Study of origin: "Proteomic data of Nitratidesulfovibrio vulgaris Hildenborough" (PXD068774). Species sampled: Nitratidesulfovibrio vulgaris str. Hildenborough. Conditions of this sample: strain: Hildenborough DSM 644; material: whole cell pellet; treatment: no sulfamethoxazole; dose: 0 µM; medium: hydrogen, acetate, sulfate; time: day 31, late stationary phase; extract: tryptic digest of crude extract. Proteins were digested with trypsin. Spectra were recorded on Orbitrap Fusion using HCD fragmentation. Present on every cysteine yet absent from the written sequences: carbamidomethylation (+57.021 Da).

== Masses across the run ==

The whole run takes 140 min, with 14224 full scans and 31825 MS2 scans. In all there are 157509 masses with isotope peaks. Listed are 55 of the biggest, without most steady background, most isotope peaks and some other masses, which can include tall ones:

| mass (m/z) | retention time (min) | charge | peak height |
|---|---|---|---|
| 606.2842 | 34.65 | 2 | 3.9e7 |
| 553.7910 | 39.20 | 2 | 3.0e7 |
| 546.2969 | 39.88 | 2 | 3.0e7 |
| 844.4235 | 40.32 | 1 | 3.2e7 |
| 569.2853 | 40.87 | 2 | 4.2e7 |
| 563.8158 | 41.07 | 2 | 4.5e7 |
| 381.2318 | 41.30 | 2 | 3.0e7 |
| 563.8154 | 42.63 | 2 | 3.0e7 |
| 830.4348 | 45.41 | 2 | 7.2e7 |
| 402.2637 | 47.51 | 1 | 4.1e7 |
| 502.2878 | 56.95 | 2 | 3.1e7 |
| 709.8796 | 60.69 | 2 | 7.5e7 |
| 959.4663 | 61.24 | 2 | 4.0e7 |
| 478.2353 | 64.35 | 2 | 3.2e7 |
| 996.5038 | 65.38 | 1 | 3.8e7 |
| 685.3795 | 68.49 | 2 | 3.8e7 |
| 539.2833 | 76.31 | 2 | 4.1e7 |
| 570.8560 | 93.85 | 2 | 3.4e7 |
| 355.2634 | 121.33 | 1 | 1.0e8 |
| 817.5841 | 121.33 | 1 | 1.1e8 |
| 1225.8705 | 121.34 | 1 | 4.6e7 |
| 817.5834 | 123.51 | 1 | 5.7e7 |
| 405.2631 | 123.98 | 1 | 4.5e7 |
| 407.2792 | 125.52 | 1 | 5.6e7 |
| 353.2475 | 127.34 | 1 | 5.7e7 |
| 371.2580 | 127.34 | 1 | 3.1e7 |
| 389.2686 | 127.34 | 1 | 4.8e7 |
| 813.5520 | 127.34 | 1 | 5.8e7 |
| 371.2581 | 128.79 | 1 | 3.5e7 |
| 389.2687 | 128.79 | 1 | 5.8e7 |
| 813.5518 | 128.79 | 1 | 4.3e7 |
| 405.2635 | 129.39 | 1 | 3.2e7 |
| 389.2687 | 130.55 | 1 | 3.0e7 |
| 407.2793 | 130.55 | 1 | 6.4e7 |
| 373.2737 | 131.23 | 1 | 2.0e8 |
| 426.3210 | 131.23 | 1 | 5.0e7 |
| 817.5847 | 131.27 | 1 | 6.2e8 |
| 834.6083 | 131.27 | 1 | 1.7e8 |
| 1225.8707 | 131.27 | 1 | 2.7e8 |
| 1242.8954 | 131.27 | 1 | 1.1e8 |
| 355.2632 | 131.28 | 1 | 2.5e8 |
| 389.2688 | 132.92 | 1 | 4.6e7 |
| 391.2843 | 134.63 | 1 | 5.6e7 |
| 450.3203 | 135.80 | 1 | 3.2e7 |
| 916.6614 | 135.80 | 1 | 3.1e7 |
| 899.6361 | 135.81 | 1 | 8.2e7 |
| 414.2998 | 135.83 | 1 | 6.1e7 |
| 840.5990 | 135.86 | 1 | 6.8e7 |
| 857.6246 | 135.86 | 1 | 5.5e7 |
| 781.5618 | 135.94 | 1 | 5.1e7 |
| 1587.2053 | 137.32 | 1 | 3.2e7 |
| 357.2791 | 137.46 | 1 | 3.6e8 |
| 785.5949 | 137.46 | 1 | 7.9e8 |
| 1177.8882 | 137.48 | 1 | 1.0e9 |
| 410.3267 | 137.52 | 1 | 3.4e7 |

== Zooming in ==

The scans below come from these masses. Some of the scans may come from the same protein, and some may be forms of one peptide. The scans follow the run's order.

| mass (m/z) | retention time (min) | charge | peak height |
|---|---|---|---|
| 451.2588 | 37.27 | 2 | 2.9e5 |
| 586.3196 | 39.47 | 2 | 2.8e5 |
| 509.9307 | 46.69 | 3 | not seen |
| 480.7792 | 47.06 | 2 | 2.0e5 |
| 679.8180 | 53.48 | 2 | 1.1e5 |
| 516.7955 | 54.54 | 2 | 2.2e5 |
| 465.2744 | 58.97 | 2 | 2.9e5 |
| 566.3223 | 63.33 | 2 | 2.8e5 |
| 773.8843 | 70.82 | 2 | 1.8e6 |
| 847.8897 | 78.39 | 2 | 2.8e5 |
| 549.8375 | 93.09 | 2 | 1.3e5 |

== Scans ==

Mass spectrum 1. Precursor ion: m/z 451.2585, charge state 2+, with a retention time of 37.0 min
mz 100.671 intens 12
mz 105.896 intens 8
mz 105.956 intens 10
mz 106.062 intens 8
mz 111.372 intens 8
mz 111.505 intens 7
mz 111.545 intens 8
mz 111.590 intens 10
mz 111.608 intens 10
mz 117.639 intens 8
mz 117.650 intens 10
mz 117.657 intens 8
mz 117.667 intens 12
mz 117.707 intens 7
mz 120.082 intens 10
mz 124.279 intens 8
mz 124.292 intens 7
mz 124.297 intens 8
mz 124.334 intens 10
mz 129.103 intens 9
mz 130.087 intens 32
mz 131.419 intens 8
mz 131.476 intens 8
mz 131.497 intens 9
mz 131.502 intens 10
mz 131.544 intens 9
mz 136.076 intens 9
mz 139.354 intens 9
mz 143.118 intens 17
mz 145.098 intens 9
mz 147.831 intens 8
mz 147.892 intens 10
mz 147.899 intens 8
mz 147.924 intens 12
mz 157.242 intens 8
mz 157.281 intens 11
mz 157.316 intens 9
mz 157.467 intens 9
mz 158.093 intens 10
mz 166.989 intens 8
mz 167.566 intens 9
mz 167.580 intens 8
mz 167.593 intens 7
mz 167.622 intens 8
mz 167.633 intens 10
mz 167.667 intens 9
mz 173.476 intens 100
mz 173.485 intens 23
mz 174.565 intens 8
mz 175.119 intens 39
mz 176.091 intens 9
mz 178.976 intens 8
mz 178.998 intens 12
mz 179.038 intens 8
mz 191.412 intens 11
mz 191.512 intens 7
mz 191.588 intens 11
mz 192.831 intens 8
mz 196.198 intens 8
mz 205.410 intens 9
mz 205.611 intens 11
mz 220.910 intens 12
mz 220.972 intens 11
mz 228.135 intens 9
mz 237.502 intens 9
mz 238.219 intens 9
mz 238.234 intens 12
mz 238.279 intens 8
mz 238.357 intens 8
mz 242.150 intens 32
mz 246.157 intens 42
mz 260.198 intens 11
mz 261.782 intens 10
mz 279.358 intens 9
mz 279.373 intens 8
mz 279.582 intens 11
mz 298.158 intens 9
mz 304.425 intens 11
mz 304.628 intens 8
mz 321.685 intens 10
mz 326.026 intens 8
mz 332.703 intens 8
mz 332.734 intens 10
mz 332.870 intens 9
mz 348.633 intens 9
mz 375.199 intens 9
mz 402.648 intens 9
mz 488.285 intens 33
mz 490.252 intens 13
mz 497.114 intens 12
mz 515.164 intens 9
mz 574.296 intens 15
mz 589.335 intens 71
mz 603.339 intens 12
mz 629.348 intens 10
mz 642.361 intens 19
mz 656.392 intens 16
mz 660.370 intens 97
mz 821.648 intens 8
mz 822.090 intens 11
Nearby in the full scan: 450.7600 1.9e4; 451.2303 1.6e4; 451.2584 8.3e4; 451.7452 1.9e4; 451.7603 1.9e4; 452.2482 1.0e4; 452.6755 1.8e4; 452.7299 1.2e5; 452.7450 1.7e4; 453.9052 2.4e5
Candidate: AGLATLEAR
Certainty: 0.95
Ions assigned: y_1-NH3 at 158.09 | y_1 at 175.12 | b_3 at 242.15 | y_2 at 246.16 | y_6-H2O²⁺ at 321.69 | y_3 at 375.20 | y_4 at 488.29 | y_5 at 589.34 | y_6-H2O at 642.36 | y_6 at 660.37

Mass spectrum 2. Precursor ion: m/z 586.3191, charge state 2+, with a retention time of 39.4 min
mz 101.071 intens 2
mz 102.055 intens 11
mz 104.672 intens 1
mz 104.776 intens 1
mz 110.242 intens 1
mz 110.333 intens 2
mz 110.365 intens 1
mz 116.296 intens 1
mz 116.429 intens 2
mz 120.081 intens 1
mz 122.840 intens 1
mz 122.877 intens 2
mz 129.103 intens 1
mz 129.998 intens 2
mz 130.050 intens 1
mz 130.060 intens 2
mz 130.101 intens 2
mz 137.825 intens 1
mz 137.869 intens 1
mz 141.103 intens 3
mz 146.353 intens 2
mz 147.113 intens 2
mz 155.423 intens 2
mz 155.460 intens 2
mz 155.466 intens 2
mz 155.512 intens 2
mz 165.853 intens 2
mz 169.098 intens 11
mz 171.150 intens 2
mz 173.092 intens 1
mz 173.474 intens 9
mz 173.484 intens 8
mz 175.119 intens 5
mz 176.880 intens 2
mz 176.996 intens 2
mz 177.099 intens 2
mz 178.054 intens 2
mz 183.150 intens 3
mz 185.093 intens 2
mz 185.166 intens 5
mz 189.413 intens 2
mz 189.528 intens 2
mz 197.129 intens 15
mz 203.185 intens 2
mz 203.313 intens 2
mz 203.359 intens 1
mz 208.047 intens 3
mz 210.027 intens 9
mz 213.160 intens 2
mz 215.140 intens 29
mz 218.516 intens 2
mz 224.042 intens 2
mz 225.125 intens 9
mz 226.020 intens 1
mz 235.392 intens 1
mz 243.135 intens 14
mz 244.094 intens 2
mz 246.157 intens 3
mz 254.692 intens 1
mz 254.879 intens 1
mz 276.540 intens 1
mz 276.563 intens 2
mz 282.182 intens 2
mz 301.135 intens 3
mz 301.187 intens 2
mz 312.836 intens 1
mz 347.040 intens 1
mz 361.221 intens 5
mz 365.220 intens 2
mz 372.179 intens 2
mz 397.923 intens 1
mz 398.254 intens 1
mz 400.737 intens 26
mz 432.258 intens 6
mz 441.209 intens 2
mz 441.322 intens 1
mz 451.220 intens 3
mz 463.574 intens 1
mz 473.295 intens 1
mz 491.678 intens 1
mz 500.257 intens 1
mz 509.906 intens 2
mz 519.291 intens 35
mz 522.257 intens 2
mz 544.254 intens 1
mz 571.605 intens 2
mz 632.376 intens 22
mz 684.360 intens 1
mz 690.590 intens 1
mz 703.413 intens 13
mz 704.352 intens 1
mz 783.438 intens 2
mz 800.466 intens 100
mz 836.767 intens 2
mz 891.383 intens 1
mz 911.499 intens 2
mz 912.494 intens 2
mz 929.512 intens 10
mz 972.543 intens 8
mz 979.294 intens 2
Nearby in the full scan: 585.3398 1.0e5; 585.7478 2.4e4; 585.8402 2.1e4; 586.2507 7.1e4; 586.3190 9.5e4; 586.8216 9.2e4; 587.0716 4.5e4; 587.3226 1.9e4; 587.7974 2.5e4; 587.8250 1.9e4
Candidate: ELEPALSASVR
Certainty: 0.99
Ions assigned: a_1 at 102.06 | internal PA-CO at 141.10 | internal PA at 169.10 | y_1 at 175.12 | a_2 at 215.14 | b_2-H2O at 225.13 | b_2 at 243.14 | internal PAL at 282.18 | y_3 at 361.22 | b_3 at 372.18 | y_8²⁺ at 400.74 | y_4 at 432.26 | b_4-H2O at 451.22 | y_5 at 519.29 | b_5-H2O at 522.26 | y_6 at 632.38 | y_7 at 703.41 | y_8-NH3 at 783.44 | y_8 at 800.47 | y_9-H2O at 911.50 | y_9 at 929.51

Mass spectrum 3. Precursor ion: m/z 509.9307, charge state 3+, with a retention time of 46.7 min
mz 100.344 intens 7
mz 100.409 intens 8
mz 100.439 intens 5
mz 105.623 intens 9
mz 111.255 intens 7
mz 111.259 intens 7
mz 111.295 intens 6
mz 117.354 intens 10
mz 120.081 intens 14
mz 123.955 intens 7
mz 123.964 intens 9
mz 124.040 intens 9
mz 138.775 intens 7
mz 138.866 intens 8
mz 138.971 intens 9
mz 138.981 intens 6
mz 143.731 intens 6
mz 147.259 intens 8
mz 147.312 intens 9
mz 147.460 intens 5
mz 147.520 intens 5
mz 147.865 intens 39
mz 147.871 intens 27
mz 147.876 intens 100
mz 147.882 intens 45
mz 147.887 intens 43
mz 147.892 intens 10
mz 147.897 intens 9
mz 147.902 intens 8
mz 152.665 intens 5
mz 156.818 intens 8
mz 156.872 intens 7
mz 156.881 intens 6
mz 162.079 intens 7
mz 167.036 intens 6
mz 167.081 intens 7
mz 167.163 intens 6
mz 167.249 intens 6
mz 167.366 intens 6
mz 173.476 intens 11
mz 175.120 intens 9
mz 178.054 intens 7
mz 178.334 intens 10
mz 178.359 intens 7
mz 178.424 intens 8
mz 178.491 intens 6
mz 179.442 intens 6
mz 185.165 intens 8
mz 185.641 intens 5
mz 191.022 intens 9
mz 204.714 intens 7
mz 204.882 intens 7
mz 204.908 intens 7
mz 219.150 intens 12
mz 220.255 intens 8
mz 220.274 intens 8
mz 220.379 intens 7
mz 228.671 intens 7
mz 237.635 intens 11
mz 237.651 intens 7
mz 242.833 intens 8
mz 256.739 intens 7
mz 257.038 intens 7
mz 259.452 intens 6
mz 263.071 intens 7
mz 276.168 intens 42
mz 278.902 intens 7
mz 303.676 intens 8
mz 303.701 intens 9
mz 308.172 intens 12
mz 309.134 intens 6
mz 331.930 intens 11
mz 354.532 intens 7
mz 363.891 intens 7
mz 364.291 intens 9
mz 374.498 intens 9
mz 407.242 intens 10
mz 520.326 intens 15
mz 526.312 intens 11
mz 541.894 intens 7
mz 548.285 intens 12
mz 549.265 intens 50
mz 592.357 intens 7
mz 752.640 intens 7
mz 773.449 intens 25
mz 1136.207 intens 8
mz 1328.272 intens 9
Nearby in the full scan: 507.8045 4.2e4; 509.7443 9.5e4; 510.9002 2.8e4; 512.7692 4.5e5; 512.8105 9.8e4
Candidate: AHVVLASSDVGTDTR
Certainty: 0.90
Ions assigned: y_1 at 175.12 | y_2 at 276.17 | b_3 at 308.17 | b_4 at 407.24 | b_5 at 520.33 | y_5 at 549.27

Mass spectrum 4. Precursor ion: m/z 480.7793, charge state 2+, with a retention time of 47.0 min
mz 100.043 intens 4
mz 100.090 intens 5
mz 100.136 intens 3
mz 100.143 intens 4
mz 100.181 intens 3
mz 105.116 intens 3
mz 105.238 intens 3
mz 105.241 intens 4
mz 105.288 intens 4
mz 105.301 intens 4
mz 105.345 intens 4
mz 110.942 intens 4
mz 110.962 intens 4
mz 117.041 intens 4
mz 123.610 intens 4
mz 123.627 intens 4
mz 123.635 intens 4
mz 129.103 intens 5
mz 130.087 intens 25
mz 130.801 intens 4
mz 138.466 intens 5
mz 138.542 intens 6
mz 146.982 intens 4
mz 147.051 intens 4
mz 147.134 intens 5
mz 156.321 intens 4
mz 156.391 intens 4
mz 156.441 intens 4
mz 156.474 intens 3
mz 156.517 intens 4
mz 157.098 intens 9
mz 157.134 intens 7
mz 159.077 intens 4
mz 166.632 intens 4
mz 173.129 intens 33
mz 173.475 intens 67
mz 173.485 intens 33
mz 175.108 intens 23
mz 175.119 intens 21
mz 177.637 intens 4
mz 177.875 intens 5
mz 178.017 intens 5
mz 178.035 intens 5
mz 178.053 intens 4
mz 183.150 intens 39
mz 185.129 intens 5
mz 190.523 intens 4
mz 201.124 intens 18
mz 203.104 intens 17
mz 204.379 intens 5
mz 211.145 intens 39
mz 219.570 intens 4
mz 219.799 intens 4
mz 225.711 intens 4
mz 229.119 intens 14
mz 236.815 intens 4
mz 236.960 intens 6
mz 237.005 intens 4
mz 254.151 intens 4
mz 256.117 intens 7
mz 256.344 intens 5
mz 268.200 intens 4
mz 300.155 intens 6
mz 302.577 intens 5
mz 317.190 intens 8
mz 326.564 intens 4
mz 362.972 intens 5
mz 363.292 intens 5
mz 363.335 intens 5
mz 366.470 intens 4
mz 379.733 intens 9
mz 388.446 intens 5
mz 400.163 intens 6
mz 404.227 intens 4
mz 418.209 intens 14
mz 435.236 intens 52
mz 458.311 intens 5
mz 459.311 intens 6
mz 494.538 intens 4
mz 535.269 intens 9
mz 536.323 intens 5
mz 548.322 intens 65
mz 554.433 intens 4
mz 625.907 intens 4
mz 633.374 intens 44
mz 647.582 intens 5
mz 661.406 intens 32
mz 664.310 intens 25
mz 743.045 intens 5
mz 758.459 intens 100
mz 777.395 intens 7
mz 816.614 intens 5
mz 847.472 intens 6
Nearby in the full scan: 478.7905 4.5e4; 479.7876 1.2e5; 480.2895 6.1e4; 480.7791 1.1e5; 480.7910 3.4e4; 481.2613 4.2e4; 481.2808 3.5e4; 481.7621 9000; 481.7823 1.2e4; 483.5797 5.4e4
Candidate: TTPLLPYR
Certainty: 0.98
Ions assigned: a_2 at 175.11 | y_1 at 175.12 | b_2 at 203.10 | b_3 at 300.16 | y_6²⁺ at 379.73 | y_3-NH3 at 418.21 | y_3 at 435.24 | y_4 at 548.32 | y_5 at 661.41 | y_6 at 758.46

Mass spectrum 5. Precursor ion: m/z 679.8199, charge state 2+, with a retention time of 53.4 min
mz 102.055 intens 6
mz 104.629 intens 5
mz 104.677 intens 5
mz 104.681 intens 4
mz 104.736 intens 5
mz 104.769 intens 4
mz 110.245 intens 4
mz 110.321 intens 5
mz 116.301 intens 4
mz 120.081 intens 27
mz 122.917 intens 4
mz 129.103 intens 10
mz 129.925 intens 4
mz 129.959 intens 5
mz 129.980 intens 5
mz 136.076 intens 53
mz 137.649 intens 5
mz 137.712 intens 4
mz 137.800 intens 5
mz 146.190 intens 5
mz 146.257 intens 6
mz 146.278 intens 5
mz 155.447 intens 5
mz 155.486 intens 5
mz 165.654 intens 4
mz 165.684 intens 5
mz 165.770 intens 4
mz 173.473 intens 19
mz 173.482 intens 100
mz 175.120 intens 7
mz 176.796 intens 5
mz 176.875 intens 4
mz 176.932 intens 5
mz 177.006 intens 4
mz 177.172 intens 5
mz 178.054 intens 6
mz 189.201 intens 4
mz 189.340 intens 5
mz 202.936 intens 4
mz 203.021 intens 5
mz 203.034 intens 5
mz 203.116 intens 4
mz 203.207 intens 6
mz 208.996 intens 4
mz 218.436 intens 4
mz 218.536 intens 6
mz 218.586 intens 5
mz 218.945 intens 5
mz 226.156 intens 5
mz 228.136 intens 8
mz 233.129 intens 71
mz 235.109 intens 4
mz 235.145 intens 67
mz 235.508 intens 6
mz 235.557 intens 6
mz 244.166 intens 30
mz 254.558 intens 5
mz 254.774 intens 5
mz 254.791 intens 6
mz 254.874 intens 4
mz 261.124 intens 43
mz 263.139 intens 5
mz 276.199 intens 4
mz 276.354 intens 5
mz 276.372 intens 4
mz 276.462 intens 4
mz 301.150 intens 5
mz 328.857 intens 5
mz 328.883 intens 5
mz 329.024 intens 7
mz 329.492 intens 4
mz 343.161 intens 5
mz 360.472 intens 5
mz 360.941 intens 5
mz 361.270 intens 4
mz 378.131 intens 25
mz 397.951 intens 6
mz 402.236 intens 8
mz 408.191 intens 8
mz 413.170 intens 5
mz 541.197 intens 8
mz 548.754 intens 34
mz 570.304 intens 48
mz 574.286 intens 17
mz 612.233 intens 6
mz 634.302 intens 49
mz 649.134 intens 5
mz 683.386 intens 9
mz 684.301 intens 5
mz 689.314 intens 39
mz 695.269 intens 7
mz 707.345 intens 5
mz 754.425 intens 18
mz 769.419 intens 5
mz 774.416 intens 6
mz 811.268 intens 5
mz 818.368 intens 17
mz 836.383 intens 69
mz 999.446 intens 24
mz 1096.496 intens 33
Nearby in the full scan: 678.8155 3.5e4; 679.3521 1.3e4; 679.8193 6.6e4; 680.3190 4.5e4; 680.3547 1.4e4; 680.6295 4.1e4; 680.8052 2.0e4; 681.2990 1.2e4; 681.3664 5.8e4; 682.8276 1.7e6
Candidate: YVPYFN[Deamidated]GDGTPK
Certainty: 0.99
Ions assigned: immonium F at 120.08 | y_1-H2O at 129.10 | immonium Y at 136.08 | y_2-H2O at 226.16 | a_2 at 235.15 | y_2 at 244.17 | b_2 at 263.14 | y_4 at 402.24 | internal PYF at 408.19 | y_10²⁺ at 548.75 | y_6 at 574.29 | y_7 at 689.31 | internal PYFN[Deamidated]GD at 695.27 | y_8-H2O at 818.37 | y_8 at 836.38 | y_9 at 999.45 | y_10 at 1096.50

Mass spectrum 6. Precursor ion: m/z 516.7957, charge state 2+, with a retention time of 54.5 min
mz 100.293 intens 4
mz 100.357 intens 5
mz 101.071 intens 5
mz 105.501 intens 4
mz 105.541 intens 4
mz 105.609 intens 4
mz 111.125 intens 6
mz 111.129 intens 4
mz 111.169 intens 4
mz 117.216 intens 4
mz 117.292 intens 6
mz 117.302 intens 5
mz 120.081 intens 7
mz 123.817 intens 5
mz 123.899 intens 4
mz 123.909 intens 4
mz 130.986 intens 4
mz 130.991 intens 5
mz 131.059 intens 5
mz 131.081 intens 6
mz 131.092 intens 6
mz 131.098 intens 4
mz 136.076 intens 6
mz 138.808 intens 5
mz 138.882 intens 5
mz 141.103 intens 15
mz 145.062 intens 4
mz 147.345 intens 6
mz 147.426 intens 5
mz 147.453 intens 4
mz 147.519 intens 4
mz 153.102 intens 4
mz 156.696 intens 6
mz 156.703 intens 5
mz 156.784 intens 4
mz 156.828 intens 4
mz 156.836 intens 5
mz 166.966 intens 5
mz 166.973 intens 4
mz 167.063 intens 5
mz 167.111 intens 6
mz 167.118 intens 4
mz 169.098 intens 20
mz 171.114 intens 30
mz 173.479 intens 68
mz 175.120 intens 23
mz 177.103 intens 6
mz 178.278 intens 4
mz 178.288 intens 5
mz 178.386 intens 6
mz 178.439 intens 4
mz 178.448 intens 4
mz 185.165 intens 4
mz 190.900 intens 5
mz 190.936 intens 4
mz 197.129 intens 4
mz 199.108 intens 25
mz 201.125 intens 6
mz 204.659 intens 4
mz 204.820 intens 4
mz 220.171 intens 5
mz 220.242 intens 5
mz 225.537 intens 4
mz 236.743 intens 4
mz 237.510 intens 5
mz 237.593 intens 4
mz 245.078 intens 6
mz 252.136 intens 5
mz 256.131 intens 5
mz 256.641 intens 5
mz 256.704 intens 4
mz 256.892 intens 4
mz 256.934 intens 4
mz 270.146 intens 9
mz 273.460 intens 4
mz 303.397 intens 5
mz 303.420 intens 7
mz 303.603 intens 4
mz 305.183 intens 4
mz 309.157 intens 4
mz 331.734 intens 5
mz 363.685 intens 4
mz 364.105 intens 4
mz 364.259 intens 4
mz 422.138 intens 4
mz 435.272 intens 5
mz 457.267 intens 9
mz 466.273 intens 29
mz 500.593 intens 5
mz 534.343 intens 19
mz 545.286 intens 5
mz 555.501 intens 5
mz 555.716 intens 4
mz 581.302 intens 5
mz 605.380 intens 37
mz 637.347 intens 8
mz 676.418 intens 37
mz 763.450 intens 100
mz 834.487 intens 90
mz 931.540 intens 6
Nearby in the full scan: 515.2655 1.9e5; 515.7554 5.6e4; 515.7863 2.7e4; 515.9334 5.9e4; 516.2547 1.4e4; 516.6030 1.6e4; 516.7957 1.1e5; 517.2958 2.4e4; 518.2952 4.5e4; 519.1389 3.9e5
Candidate: TPASAAVFLR
Certainty: 0.99
Ions assigned: immonium F at 120.08 | internal PA-CO at 141.10 | internal PA at 169.10 | a_2 at 171.11 | y_1 at 175.12 | b_2 at 199.11 | b_3-H2O at 252.14 | internal PAS at 256.13 | b_3 at 270.15 | y_3 at 435.27 | y_9-H2O²⁺ at 457.27 | y_9²⁺ at 466.27 | y_4 at 534.34 | y_5 at 605.38 | y_6 at 676.42 | y_7 at 763.45 | y_8 at 834.49 | y_9 at 931.54

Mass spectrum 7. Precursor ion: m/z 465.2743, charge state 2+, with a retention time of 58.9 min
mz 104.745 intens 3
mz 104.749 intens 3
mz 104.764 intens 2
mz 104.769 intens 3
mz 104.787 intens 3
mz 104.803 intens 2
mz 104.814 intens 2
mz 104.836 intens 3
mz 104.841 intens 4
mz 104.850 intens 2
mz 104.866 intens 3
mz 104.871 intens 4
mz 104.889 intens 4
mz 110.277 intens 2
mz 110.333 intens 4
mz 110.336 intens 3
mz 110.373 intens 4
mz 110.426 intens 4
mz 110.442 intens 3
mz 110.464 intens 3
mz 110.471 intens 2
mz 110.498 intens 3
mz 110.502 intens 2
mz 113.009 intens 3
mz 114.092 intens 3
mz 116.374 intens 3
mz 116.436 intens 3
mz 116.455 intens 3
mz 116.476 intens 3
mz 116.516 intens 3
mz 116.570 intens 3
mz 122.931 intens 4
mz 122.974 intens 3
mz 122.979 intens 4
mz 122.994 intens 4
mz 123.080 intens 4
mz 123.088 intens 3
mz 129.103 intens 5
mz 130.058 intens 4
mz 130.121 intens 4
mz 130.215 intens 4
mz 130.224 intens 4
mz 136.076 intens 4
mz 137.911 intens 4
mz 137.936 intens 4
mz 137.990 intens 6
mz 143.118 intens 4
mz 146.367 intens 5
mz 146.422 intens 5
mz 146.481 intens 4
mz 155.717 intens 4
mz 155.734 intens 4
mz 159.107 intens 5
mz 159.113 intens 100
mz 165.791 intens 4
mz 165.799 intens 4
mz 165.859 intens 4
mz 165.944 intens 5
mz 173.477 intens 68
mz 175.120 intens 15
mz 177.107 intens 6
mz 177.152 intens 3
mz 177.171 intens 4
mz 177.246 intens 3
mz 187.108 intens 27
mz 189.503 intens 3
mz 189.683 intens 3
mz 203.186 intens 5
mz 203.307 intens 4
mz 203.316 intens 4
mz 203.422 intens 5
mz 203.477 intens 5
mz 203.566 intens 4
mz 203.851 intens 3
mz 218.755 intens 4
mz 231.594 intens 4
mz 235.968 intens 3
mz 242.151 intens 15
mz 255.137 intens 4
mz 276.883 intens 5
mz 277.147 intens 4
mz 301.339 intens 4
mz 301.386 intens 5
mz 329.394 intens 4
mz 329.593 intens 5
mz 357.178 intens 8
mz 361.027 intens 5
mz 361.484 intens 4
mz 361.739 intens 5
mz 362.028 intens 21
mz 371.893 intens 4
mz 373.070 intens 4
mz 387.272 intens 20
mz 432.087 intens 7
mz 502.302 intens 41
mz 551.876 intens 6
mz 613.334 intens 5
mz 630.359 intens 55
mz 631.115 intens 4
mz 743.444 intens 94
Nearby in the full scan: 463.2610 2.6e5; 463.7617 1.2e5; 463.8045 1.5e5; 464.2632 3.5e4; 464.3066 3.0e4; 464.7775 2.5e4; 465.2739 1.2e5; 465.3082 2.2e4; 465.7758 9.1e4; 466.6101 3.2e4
Candidate: SVLQDIVR
Certainty: 0.85
Also possible: something else - 0.15
Ions assigned: a_2 at 159.11 | y_1 at 175.12 | b_2 at 187.11 | internal LQ at 242.15 | internal LQD at 357.18 | y_3 at 387.27 | y_4 at 502.30 | y_5-NH3 at 613.33 | y_5 at 630.36 | y_6 at 743.44

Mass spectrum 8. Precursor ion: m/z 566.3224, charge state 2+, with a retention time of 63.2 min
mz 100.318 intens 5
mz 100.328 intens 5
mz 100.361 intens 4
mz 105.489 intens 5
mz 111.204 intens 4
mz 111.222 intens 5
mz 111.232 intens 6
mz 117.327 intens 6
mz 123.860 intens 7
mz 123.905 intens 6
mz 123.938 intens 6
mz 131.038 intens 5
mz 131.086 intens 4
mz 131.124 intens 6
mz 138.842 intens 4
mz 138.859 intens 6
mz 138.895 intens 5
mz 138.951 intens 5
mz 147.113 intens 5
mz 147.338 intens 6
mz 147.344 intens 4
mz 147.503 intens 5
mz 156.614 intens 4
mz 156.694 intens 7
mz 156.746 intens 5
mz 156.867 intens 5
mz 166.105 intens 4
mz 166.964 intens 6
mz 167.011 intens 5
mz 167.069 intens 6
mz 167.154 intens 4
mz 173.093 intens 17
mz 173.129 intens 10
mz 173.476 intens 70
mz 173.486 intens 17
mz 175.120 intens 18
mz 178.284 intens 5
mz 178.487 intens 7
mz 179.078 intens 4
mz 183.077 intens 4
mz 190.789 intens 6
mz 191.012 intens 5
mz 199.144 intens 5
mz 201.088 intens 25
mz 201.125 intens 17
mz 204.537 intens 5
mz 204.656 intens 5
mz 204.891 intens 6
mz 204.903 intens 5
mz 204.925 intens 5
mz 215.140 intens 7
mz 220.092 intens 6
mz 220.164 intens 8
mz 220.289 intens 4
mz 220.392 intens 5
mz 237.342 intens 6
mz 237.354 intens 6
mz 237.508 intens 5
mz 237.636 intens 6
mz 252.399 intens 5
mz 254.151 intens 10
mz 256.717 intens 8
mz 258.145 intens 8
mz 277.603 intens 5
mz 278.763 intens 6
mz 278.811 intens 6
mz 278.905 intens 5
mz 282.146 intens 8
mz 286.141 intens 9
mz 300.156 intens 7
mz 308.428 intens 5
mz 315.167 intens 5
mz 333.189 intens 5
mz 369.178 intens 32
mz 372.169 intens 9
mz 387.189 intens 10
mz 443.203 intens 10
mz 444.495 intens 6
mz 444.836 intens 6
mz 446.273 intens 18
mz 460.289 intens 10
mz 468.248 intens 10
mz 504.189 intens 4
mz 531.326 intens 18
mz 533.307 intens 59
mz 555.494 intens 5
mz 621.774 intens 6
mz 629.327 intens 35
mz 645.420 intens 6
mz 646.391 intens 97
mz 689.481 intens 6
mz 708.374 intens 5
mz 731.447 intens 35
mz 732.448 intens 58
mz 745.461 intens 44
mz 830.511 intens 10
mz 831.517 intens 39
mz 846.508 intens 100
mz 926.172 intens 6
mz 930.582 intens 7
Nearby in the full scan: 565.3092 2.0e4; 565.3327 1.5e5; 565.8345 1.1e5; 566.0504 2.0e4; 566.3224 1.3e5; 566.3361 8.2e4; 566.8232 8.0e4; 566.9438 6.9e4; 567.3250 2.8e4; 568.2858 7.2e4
Candidate: DGITVISLTGR
Certainty: 0.99
Ions assigned: y_1 at 175.12 | a_3 at 258.15 | b_3 at 286.14 | y_3 at 333.19 | b_4-H2O at 369.18 | b_4 at 387.19 | y_4 at 446.27 | b_5-H2O at 468.25 | y_5 at 533.31 | y_6 at 646.39 | y_7 at 745.46 | y_8 at 846.51
Apparently also in the isolation window: EAVVSLAATLR, charge 2, m/z 565.33; its peaks: b_2 at 201.09 | b_3 at 300.16 | y_4 at 460.29 | y_5 at 531.33 | y_7 at 731.45 | y_8 at 830.51

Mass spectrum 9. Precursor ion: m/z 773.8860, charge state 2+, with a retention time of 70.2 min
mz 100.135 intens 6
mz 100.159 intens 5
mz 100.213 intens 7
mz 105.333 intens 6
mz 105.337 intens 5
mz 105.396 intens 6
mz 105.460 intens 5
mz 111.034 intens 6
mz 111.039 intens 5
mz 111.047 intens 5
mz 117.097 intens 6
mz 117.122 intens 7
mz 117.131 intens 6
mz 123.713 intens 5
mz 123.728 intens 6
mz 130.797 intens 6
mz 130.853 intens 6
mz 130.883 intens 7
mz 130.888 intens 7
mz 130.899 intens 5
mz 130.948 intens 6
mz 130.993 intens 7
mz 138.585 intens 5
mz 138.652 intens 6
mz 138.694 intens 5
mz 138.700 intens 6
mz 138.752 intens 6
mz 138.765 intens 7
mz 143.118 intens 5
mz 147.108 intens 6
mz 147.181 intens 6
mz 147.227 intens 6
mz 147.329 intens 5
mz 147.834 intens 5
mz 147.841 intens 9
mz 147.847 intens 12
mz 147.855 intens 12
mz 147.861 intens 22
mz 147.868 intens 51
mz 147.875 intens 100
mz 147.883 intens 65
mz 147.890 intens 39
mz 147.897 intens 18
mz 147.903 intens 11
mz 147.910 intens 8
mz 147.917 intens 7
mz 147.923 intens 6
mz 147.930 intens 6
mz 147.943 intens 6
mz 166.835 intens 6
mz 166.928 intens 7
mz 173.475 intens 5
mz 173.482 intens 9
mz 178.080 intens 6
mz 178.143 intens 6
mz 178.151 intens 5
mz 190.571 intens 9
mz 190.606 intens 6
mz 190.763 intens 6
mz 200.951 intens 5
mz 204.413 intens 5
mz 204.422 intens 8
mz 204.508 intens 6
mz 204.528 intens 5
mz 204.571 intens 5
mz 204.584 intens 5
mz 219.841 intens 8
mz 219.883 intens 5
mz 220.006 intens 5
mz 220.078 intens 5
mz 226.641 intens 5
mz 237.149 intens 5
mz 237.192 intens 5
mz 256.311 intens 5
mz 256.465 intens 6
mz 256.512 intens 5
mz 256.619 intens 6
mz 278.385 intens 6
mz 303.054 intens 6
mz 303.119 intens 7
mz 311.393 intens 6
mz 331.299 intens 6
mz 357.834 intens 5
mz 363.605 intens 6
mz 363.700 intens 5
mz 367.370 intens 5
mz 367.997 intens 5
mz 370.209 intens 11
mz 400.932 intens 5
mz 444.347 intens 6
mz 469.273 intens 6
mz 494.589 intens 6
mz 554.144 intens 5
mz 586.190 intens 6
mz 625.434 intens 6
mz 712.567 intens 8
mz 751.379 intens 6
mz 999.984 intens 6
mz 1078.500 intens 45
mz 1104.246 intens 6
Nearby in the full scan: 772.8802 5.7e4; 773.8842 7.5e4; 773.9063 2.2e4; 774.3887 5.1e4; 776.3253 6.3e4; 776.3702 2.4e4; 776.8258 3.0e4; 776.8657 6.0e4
Candidate: AAVQVPDATFDAWR
Certainty: 0.60
Also possible: something else - 0.40
Ions assigned: b_4 at 370.21 | b_5 at 469.27 | y_9 at 1078.50

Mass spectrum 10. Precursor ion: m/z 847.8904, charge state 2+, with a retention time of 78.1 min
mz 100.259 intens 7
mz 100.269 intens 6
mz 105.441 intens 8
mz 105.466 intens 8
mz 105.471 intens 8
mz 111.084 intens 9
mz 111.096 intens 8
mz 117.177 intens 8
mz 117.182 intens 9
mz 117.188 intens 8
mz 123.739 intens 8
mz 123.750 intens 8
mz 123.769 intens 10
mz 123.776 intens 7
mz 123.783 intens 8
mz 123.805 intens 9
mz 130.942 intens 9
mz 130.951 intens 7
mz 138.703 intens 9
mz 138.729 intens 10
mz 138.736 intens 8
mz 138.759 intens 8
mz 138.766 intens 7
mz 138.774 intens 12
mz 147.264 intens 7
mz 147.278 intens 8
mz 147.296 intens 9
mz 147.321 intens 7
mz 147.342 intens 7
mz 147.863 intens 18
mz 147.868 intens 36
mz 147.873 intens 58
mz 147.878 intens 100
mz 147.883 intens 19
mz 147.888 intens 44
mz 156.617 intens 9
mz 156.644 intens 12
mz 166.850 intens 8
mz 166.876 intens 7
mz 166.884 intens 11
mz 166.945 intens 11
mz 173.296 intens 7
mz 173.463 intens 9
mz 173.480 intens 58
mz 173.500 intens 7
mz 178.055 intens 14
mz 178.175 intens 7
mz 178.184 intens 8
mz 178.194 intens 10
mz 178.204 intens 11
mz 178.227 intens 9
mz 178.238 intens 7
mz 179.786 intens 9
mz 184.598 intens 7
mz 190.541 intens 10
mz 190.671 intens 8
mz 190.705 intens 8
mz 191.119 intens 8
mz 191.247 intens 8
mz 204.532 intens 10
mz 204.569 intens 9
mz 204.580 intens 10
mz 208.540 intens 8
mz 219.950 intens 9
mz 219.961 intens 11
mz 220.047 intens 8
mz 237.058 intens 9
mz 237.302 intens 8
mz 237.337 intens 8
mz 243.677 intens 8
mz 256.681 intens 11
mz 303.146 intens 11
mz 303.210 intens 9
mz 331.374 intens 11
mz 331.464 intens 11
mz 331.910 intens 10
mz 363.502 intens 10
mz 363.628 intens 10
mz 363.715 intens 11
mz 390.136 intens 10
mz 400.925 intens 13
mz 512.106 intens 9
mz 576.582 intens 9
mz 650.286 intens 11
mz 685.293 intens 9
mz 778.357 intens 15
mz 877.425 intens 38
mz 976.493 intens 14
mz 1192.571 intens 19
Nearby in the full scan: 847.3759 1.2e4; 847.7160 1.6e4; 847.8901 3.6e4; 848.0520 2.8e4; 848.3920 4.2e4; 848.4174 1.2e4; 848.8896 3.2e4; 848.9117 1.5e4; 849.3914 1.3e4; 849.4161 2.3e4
Candidate: MEELDTVVQSMAEGR
Certainty: 0.90
Ions assigned: b_3 at 390.14 | y_7 at 778.36 | y_8 at 877.43 | y_9 at 976.49 | y_11 at 1192.57

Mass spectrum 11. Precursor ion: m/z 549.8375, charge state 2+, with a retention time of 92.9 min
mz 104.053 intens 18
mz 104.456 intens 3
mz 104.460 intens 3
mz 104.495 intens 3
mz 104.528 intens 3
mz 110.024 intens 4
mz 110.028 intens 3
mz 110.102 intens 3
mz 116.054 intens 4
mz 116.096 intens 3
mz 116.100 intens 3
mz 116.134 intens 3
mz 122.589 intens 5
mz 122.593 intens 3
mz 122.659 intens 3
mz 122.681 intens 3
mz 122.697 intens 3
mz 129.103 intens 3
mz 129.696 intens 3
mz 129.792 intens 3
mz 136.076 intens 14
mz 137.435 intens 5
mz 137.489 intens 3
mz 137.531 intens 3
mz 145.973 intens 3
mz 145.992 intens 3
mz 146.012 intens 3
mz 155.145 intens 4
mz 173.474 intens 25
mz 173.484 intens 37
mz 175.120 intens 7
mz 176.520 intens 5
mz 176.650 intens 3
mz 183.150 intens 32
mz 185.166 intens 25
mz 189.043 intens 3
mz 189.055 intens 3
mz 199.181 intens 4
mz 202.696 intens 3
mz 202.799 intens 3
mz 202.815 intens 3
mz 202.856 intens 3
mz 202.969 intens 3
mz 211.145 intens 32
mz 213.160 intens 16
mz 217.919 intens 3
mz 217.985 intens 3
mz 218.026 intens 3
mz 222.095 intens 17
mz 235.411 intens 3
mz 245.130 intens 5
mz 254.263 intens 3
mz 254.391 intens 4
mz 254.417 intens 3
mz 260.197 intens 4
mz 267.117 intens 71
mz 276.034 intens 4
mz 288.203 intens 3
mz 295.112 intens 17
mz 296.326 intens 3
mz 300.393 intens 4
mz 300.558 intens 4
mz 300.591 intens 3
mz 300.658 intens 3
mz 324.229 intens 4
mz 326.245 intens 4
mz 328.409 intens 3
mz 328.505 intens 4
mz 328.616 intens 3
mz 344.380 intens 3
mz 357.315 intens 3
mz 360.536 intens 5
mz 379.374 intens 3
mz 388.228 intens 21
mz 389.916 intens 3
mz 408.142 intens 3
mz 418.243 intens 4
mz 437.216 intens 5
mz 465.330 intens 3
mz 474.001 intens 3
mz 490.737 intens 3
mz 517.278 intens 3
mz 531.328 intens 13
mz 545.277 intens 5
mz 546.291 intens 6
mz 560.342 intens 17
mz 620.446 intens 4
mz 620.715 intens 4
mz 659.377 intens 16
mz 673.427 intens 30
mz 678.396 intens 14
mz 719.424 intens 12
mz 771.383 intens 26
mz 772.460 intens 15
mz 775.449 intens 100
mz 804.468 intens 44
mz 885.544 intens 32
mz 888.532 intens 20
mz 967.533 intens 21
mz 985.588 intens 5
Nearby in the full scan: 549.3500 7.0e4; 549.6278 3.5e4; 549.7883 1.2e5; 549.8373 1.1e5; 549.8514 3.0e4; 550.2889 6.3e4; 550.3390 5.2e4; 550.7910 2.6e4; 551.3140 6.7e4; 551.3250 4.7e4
Candidate: LPLPFLATAR
Certainty: 0.99
Ions assigned: y_1 at 175.12 | a_2 at 183.15 | b_2 at 211.15 | b_3 at 324.23 | y_7²⁺ at 388.23 | y_4 at 418.24 | y_5 at 531.33 | y_6 at 678.40 | y_7 at 775.45 | y_8 at 888.53 | y_9 at 985.59
Apparently also in the isolation window: MYMLSNVLK, charge 2, m/z 549.79; its peaks: y_2 at 260.20 | b_2 at 295.11 | y_5 at 560.34 | y_6 at 673.43 | y_7 at 804.47 | y_8 at 967.53

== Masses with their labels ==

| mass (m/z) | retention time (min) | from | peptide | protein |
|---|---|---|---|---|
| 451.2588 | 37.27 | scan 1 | AGLATLEAR | escJ |
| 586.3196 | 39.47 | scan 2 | ELEPALSASVR | Anaerobic glycerol-3-phosphate dehydrogenase, subunit A, truncation (Q728D0) |
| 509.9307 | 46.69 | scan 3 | AHVVLASSDVGTDTR | escJ |
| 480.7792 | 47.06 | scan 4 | TTPLLPYR | Anaerobic glycerol-3-phosphate dehydrogenase, subunit A, truncation (Q728D0) |
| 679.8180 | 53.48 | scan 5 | YVPYFN[Deamidated]GDGTPK | Methyl-accepting chemotaxis protein (Q72FP3) |
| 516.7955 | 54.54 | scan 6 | TPASAAVFLR | escJ |
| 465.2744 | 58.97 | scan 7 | SVLQDIVR | Methyl-accepting chemotaxis protein (Q72FP3) |
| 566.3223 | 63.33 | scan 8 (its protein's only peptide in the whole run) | DGITVISLTGR | Anti-sigma factor antagonist (Q72WG6) (rests on one peptide) |
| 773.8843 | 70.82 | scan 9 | AAVQVPDATFDAWR (uncertain) | Anaerobic glycerol-3-phosphate dehydrogenase, subunit A, truncation (Q728D0), if the peptide is right |
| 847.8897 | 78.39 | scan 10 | MEELDTVVQSMAEGR | Methyl-accepting chemotaxis protein (Q72FP3) |
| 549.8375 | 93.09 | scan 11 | LPLPFLATAR | Anaerobic glycerol-3-phosphate dehydrogenase, subunit A, truncation (Q728D0) |

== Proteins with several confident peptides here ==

- Scans 1, 3 and 6: 3 peptides of Type III secretion lipoprotein (escJ, Q72WH2). These scans cover residues 139-163 and 250-258 of its 271 residues.
- Scans 2, 4 and 11: 3 peptides of Anaerobic glycerol-3-phosphate dehydrogenase, subunit A, truncation (DVU_2673, Q728D0). These scans cover residues 121-131, 146-155 and 377-384 of its 389 residues. Scan 9 may belong here too.
- Scans 5, 7 and 10: 3 peptides of Methyl-accepting chemotaxis protein (DVU_0170, Q72FP3). These scans cover residues 531-545, 594-601 and 678-689 of its 689 residues.